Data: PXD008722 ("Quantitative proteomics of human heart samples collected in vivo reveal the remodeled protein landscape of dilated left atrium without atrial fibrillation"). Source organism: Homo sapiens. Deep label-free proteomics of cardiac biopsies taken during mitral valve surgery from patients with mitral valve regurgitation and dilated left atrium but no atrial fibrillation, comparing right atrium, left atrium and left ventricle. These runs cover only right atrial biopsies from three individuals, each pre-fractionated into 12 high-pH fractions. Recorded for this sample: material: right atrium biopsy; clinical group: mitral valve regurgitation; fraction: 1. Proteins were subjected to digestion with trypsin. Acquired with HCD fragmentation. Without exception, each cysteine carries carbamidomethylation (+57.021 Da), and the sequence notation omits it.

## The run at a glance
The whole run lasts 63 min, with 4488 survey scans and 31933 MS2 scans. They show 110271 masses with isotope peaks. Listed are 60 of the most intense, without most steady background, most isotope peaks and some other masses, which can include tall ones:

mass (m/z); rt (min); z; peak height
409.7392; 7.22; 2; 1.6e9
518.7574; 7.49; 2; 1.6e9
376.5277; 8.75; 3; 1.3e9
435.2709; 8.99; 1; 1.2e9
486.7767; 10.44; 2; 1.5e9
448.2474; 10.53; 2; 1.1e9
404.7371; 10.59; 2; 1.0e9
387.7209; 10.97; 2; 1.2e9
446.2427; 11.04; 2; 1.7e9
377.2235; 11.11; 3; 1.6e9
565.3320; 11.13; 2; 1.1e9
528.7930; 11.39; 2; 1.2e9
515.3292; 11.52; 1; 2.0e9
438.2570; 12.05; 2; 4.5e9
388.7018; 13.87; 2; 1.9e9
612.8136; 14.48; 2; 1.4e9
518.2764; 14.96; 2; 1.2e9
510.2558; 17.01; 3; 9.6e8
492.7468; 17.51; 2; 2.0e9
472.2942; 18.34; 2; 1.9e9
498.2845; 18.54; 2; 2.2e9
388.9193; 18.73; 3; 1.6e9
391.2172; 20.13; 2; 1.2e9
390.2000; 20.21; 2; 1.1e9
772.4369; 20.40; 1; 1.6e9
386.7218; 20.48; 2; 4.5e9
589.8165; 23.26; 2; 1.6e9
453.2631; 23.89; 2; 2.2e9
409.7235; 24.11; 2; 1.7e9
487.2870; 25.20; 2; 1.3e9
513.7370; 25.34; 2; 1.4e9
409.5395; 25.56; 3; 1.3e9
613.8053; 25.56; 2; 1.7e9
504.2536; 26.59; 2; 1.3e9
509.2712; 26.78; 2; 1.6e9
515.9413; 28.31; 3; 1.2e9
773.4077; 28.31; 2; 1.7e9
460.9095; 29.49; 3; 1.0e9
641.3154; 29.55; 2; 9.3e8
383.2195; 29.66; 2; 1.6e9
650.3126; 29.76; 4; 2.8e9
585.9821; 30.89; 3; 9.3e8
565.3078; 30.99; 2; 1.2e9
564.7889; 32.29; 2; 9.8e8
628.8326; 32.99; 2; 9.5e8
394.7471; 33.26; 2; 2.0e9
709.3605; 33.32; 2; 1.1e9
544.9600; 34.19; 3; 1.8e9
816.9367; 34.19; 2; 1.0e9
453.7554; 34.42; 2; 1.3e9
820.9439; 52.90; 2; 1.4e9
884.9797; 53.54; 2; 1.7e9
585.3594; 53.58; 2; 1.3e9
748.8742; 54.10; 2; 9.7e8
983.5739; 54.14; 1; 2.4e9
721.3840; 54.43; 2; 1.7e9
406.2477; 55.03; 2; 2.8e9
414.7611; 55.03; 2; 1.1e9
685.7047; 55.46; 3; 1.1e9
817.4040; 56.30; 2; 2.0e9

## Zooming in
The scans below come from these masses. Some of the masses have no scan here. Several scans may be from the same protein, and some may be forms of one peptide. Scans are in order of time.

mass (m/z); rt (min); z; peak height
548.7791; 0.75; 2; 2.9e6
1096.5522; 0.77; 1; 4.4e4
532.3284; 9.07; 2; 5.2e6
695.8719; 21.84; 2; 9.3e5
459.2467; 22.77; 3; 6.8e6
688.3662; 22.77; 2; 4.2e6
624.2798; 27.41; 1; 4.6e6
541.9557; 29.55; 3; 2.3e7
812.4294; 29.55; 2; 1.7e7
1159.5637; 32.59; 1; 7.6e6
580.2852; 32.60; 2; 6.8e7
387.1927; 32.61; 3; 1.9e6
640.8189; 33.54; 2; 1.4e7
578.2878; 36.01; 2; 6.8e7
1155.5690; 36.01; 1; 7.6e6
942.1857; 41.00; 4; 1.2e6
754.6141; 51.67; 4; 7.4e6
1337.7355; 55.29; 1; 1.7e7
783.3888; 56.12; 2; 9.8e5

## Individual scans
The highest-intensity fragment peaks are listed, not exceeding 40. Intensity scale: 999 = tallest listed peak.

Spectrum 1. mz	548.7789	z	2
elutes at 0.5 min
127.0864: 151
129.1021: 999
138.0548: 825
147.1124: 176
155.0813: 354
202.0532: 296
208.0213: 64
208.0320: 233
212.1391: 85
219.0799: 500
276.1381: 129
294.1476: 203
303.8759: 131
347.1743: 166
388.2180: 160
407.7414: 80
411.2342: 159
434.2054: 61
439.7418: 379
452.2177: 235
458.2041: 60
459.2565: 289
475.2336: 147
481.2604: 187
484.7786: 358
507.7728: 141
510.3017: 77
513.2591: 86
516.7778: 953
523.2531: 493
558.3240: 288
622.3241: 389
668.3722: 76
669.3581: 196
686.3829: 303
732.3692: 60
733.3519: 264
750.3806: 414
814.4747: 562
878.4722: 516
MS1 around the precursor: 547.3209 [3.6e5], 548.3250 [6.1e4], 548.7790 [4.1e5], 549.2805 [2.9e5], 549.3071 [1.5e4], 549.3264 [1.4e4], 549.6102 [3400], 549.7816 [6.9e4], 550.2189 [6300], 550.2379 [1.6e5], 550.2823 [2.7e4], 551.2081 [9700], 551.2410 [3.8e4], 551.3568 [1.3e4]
Peaks accounted for:
mz,ion
147.1124,y1
294.1476,y2
452.2177,y4
523.2531,y5
622.3241,y6
750.3806,y7
878.4722,y8
439.7418,y8++
513.2591,y9++
219.0799,b2
347.1743,b3
475.2336,b4
129.1021,y1-H2O
276.1381,y2-H2O
388.2180,y4-CH4SO
434.2054,y4-H2O
459.2565,y5-CH4SO
558.3240,y6-CH4SO
686.3829,y7-CH4SO
732.3692,y7-H2O
733.3519,y7-NH3
814.4747,y8-CH4SO
407.7414,y8-CH4SO++
481.2604,y9-CH4SO++
155.0813,b2-CH4SO
411.2342,b4-CH4SO
458.2041,b4-NH3
510.3017,b5-CH4SO
516.7778,p-CH4SO++
Peptide matches:
1. AM(ox)KQVAGTM(ox)K (confidence 99%)
From: ATP synthase F(1) complex subunit alpha, mitochondrial (ATP5F1A, P25705)

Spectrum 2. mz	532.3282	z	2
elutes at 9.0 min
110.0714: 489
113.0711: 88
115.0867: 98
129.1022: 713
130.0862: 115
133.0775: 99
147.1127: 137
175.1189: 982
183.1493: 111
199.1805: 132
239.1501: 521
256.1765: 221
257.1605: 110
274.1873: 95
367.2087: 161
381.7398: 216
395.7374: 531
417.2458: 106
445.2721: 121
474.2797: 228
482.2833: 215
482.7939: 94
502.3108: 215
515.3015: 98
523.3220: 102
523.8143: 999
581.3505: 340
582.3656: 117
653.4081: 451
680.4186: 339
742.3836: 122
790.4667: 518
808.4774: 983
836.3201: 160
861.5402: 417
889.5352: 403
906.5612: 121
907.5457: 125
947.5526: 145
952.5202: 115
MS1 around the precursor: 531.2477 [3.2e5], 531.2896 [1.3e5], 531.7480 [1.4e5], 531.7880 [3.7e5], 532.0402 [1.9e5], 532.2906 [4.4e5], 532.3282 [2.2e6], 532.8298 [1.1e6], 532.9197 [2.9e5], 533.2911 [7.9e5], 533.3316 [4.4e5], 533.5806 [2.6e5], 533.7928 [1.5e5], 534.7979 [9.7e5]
Peaks accounted for:
mz,ion
175.1189,y1
274.1873,y2
482.2833,y4
581.3505,y5
680.4186,y6
808.4774,y7
482.7939,y8++
256.1765,b2
582.3656,b5
653.4081,b6
790.4667,b7
395.7374,b7++
889.5352,b8
445.2721,b8++
257.1605,y2-NH3
947.5526,y8-NH3
474.2797,y8-NH3++
239.1501,b2-NH3
367.2087,b3-NH3
861.5402,a8
523.3220,p-H2O++
523.8143,p-NH3++
110.0714,imm. H
Peptide matches:
1. VRQVVAHVR (confidence 99%)
From: Protein PML (PML, P29590)

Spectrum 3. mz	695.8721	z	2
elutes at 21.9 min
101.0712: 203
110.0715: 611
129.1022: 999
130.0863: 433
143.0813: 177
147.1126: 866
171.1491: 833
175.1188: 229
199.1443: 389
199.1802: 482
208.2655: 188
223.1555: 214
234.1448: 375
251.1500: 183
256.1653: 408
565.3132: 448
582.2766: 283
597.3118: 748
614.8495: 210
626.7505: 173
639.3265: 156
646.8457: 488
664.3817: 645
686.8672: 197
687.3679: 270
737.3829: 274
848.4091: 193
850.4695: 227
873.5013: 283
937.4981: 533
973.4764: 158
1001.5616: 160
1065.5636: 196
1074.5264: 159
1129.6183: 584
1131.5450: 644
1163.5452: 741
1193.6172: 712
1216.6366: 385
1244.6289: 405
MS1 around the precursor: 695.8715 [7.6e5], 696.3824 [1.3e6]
Peaks accounted for:
mz,ion
147.1126,y1
639.3265,y11++
973.4764,b8
1074.5264,b9
1131.5450,b10
1244.6289,b11
129.1022,y1-H2O
130.0863,y1-NH3
1216.6366,a11
686.8672,p-H2O++
101.0712,imm. Q
687.3679,p-H2O++ M+1
Peptide matches:
1. ISVREP(ox)M(ox)QTGIK (confidence 35%)
2. something unlisted (confidence 65%)
From: ATP synthase F(1) complex subunit alpha, mitochondrial (ATP5F1A, P25705), if the peptide is right

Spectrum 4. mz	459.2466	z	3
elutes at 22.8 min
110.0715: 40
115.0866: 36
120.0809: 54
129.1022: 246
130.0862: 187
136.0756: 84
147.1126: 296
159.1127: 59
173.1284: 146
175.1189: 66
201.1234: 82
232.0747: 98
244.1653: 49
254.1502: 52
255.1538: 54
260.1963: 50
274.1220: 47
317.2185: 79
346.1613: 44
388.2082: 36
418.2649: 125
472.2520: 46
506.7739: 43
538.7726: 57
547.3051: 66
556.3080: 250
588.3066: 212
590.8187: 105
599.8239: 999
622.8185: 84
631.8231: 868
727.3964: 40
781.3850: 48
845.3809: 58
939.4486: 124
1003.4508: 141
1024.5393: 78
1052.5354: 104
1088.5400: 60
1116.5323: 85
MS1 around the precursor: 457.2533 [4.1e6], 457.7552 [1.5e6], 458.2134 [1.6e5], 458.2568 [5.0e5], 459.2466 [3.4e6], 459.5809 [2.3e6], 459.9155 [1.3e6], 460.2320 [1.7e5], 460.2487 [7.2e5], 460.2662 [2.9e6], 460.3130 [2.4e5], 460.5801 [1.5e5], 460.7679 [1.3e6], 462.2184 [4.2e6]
Peaks accounted for:
mz,ion
147.1126,y1
260.1963,y2
317.2185,y3
159.1127,y3++
418.2649,y4
547.3051,y5
538.7726,y9++
588.3066,y10++
631.8231,y11++
201.1234,b2
1116.5323,b10
129.1022,y1-H2O
130.0862,y1-NH3
727.3964,y7-CH4SO
506.7739,y9-CH4SO++
556.3080,y10-CH4SO++
599.8239,y11-CH4SO++
622.8185,y11-H2O++
1052.5354,b10-CH4SO
173.1284,a2
1088.5400,a10
472.2520,internal SVRE
Peptide matches:
1. ISVREPM(ox)Q(deam)TGIK (confidence 95%)
From: ATP synthase F(1) complex subunit alpha, mitochondrial (ATP5F1A, P25705)

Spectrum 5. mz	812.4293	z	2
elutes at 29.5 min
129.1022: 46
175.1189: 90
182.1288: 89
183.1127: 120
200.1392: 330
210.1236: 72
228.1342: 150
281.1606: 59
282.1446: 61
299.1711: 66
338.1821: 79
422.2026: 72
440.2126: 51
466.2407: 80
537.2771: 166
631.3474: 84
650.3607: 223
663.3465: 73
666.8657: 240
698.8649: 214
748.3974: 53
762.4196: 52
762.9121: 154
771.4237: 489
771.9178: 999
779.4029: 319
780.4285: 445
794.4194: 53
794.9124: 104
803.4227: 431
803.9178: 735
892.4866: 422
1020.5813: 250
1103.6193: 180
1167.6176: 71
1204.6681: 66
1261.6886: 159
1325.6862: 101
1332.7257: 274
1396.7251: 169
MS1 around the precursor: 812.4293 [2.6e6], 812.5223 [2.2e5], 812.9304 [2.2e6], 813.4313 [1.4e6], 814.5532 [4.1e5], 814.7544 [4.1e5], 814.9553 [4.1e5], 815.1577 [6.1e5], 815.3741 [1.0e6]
Peaks accounted for:
mz,ion
175.1189,y1
338.1821,y2
466.2407,y3
537.2771,y4
650.3607,y5
779.4029,y6
892.4866,y7
1020.5813,y8
1167.6176,y9
1325.6862,y11
663.3465,y11++
1396.7251,y12
698.8649,y12++
748.3974,y13++
228.1342,b2
299.1711,b3
1103.6193,y9-CH4SO
1204.6681,y10-CH4SO
1261.6886,y11-CH4SO
631.3474,y11-CH4SO++
1332.7257,y12-CH4SO
666.8657,y12-CH4SO++
210.1236,b2-H2O
281.1606,b3-H2O
282.1446,b3-NH3
440.2126,b5-NH3
200.1392,a2
780.4285,p-CH4SO++
803.4227,p-H2O++
803.9178,p-NH3++
Peptide matches:
1. QVAGTM(ox)KLELAQYR (confidence 99%)
From: ATP synthase F(1) complex subunit alpha, mitochondrial (ATP5F1A, P25705)

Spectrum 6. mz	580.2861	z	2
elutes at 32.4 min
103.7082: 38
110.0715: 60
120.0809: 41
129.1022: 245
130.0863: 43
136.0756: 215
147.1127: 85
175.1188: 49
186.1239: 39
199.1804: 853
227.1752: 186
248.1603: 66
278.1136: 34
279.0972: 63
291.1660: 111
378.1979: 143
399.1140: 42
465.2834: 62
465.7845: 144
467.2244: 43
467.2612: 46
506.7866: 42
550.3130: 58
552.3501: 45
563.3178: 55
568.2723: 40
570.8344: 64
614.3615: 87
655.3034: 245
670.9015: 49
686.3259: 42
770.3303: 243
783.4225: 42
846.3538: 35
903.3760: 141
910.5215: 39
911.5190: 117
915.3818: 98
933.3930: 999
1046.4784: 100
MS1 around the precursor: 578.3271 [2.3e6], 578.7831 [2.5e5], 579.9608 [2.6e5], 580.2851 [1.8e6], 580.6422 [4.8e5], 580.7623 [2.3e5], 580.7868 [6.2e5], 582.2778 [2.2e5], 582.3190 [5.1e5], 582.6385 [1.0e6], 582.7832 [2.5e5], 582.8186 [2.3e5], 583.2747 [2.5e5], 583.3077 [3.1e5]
Peaks accounted for:
mz,ion
147.1127,y1
291.1660,y3
378.1979,y4
568.2723,y5
655.3034,y6
770.3303,y7
933.3930,y8
1046.4784,y9
227.1752,b2
129.1022,y1-H2O
130.0863,y1-NH3
186.1239,y2-H2O
915.3818,y8-H2O
199.1804,a2
278.1136,internal SW(kyn)
279.0972,internal YD
136.0756,imm. Y
Peptide matches:
1. LIYDSW(kyn)SSGK (confidence 90%)
From: Ketimine reductase mu-crystallin (CRYM, Q14894)

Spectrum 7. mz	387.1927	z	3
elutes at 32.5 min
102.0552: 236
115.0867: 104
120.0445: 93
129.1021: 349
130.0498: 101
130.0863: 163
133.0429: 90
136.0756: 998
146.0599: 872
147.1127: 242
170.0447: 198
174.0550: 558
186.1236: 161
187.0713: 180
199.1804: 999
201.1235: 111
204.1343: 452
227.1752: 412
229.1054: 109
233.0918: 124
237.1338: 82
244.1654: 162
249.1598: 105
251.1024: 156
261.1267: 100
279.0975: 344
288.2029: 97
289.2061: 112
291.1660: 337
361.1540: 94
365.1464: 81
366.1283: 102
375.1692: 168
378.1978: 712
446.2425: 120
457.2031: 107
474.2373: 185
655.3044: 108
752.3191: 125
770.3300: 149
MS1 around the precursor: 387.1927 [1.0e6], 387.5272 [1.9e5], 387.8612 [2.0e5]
The same neutral mass as scan 6, at another charge and at about the same time. The peaks in common include that scan's b2, y1, y3, y4, y6 and y7.
Peaks accounted for:
mz,ion
147.1127,y1
204.1343,y2
291.1660,y3
378.1978,y4
655.3044,y6
770.3300,y7
227.1752,b2
129.1021,y1-H2O
130.0863,y1-NH3
186.1236,y2-H2O
752.3191,y7-H2O
199.1804,a2
251.1024,internal YD-CO
279.0975,internal YD
365.1464,internal SW(kyn)S
366.1283,internal YDS
136.0756,imm. Y
Peptide matches:
1. LIYDSW(kyn)SSGK (confidence 90%)
From: Ketimine reductase mu-crystallin (CRYM, Q14894)

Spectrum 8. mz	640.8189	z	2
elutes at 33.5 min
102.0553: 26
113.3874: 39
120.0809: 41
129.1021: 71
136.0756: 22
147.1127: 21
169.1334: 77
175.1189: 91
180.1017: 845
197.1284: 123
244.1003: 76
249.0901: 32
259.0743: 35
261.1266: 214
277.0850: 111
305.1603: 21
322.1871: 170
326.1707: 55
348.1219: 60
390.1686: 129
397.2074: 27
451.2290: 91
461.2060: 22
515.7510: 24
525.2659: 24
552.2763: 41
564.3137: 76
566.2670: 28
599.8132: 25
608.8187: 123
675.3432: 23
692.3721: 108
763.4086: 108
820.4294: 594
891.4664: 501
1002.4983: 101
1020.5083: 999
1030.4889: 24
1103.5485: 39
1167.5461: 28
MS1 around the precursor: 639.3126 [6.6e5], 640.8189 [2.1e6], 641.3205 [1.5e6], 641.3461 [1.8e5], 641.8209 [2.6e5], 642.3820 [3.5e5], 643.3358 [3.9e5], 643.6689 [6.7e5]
Peaks accounted for:
mz,ion
175.1189,y1
322.1871,y2
451.2290,y3
564.3137,y4
692.3721,y5
763.4086,y6
820.4294,y7
891.4664,y8
1020.5083,y9
1167.5461,y10
261.1266,b2
390.1686,b3
461.2060,b4
305.1603,y2-NH3
675.3432,y5-NH3
1002.4983,y9-H2O
1103.5485,y10-CH4SO
197.1284,b2-CH4SO
326.1707,b3-CH4SO
397.2074,b4-CH4SO
525.2659,b6-CH4SO
608.8187,p-CH4SO++
249.0901,internal M(ox)E-CO
259.0743,internal M(ox)E-H2O
277.0850,internal M(ox)E
348.1219,internal M(ox)EA
102.0553,imm. E
120.0809,imm. F
Peptide matches:
1. LM(ox)EAGAQIEFR (confidence 99%)
From: Ankyrin repeat domain-containing protein 1 (ANKRD1, Q15327)

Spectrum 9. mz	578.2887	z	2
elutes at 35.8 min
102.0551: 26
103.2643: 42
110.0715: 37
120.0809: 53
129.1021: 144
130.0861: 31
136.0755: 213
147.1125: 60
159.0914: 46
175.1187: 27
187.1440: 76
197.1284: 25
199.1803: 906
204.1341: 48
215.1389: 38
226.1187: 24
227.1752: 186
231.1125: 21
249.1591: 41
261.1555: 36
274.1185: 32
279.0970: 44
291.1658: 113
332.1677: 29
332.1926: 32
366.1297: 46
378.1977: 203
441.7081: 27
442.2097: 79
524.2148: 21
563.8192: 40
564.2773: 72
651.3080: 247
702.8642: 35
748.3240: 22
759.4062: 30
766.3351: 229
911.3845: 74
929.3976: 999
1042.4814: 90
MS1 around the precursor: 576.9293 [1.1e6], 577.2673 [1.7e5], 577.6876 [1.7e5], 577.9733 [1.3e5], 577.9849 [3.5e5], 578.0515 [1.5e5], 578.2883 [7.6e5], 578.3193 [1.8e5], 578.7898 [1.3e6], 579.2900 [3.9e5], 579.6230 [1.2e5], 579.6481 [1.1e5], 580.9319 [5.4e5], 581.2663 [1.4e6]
Against scan 7, this peptide measures about 3.99 Da lighter. The peaks in common include scan 7's b2, y1, y2, y3 and y4. Shifted by that mass: scan 7's y6 to 651.3080, y7 to 766.3351.
Peaks accounted for:
mz,ion
147.1125,y1
204.1341,y2
291.1658,y3
378.1977,y4
564.2773,y5
651.3080,y6
766.3351,y7
929.3976,y8
1042.4814,y9
227.1752,b2
129.1021,y1-H2O
130.0861,y1-NH3
748.3240,y7-H2O
911.3845,y8-H2O
199.1803,a2
274.1185,internal SW
279.0970,internal YD
366.1297,internal YDS
136.0755,imm. Y
159.0914,imm. W
Peptide matches:
1. LIYDSWSSGK (confidence 99%)
From: Ketimine reductase mu-crystallin (CRYM, Q14894)

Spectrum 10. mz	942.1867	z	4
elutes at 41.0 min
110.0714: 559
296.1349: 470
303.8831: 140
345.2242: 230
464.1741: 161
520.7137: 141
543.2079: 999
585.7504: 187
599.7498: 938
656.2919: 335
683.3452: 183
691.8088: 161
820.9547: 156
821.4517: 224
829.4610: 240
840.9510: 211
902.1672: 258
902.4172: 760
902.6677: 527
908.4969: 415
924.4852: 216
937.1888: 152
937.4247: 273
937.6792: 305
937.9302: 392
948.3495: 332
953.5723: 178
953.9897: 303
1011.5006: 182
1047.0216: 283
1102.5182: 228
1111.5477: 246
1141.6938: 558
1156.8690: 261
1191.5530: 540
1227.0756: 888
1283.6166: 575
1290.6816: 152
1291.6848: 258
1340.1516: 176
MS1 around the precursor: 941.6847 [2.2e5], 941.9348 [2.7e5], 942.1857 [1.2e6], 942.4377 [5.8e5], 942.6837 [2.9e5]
Peaks accounted for:
mz,ion
345.2242,y3
908.4969,y8
683.3452,y12++
953.9897,y17++
1011.5006,y18++
1047.0216,y19++
1111.5477,y20++
1191.5530,y21++
1227.0756,y22++
1283.6166,y23++
1340.1516,y24++
1102.5182,y29+++
1156.8690,y30+++
902.1672,y31++++
296.1349,b3
948.3495,b8
543.2079,b9++
599.7498,b10++
656.2919,b11++
691.8088,b12++
937.1888,p-H2O++++
937.4247,p-NH3++++
110.0714,imm. H
902.4172,y31++++ M+1
902.6677,y31++++ M+2
937.6792,p-NH3++++ M+1
937.9302,p-NH3++++ M+2
Peptide matches:
1. TGHYECAEHLIACEADLNAKDREGDTPLHDAVR via the M+2 peak (confidence 90%)
From: Ankyrin repeat domain-containing protein 1 (ANKRD1, Q15327)

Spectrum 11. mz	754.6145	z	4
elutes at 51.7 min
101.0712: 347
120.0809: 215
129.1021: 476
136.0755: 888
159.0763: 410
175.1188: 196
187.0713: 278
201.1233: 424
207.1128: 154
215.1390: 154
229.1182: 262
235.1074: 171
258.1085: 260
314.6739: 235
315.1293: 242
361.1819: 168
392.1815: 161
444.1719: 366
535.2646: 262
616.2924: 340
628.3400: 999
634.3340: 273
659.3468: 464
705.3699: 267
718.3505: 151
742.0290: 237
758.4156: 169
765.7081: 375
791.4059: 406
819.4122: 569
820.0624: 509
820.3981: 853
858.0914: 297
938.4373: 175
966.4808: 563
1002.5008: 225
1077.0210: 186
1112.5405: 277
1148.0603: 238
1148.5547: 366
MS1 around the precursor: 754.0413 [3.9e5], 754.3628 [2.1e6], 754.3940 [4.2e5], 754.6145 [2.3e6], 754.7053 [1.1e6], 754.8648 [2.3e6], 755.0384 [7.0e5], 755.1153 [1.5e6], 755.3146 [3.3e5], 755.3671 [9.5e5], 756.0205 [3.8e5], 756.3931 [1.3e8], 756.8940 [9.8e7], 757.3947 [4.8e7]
Peaks accounted for:
mz,ion
175.1188,y1
535.2646,y4
634.3340,y5
705.3699,y6
819.4122,y7
966.4808,y8
1077.0210,y19++
718.3505,y19+++
1112.5405,y20++
742.0290,y20+++
1148.0603,y21++
765.7081,y21+++
820.0624,y22+++
187.0713,b2
315.1293,b3
444.1719,b4
159.0763,a2
207.1128,internal YA-CO
235.1074,internal YA
258.1085,internal QE
101.0712,imm. Q
120.0809,imm. F
136.0755,imm. Y
820.3981,y22+++ M+1
1148.5547,y21++ M+1
Peptide matches:
1. DAQELYAAGENRLGTDESKFNAVLCSR via the M+1 peak (confidence 99%)
From: Annexin A11 (ANXA11, P50995)

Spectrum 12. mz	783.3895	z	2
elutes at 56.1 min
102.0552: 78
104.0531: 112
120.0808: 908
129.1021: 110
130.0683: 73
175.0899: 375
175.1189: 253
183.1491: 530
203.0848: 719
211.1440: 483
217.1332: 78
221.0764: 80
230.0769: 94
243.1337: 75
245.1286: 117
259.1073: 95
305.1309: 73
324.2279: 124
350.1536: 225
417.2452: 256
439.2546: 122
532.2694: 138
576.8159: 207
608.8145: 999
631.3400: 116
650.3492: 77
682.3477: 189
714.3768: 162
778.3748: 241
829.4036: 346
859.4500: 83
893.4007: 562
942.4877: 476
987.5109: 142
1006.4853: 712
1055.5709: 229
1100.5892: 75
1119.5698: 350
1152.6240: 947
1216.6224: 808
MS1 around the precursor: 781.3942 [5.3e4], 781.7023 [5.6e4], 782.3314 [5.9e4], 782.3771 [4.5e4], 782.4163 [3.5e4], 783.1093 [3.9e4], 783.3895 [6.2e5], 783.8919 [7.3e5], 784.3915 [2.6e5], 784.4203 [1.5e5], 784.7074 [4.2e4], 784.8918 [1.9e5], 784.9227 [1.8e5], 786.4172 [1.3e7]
Peaks accounted for:
mz,ion
175.1189,y1
417.2452,y3
532.2694,y4
631.3400,y5
778.3748,y6
893.4007,y7
1006.4853,y8
1119.5698,y9
1216.6224,y10
608.8145,y10++
682.3477,y11++
203.0848,b2
350.1536,b3
714.3768,y6-CH4SO
829.4036,y7-CH4SO
942.4877,y8-CH4SO
1055.5709,y9-CH4SO
1152.6240,y10-CH4SO
576.8159,y10-CH4SO++
650.3492,y11-CH4SO++
175.0899,a2
183.1491,internal PL-CO
211.1440,internal PL
217.1332,internal FP-CO
243.1337,internal LE
245.1286,internal FP
324.2279,internal PLL
439.2546,internal PLLD
102.0552,imm. E
104.0531,imm. M
120.0808,imm. F
Peptide matches:
1. MAFPLLDM(ox)VDLER (confidence 99%)
From: Haloacid dehalogenase-like hydrolase domain-containing 5 (HDHD5, Q9BXW7)

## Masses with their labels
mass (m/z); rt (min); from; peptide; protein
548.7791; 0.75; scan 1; AM(ox)KQVAGTM(ox)K; ATP5F1A
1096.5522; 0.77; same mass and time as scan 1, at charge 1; AM(ox)KQVAGTM(ox)K; ATP5F1A
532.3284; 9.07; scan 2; VRQVVAHVR; PML
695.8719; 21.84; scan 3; ISVREP(ox)M(ox)QTGIK (only a guess); ATP5F1A, if the peptide is right
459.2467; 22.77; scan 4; ISVREPM(ox)Q(deam)TGIK; ATP5F1A
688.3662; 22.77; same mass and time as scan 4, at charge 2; ISVREPM(ox)Q(deam)TGIK; ATP5F1A
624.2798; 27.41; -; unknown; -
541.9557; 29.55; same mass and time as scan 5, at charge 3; QVAGTM(ox)KLELAQYR; ATP5F1A
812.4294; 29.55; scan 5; QVAGTM(ox)KLELAQYR; ATP5F1A
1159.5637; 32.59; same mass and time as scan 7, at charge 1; LIYDSW(kyn)SSGK; CRYM
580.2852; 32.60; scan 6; LIYDSW(kyn)SSGK; CRYM
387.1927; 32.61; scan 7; LIYDSW(kyn)SSGK; CRYM
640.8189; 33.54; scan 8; LM(ox)EAGAQIEFR; ANKRD1
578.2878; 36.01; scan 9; LIYDSWSSGK; CRYM
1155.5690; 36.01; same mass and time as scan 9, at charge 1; LIYDSWSSGK; CRYM
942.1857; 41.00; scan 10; TGHYECAEHLIACEADLNAKDREGDTPLHDAVR via the M+2 peak; ANKRD1
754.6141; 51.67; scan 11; DAQELYAAGENRLGTDESKFNAVLCSR via the M+1 peak; ANXA11
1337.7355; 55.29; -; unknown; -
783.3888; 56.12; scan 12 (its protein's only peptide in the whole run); MAFPLLDM(ox)VDLER; HDHD5 (rests on one peptide)

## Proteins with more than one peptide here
- Scans 1, 4 and 5: 3 peptides of ATP synthase F(1) complex subunit alpha, mitochondrial (ATP5F1A, P25705). These scans cover residues 183-194 and 425-441 of its 553 residues. Scan 3 may belong here too.
- Scans 8 and 10: 2 peptides of Ankyrin repeat domain-containing protein 1 (ANKRD1, Q15327). These scans cover residues 172-182 and 229-261 of its 319 residues.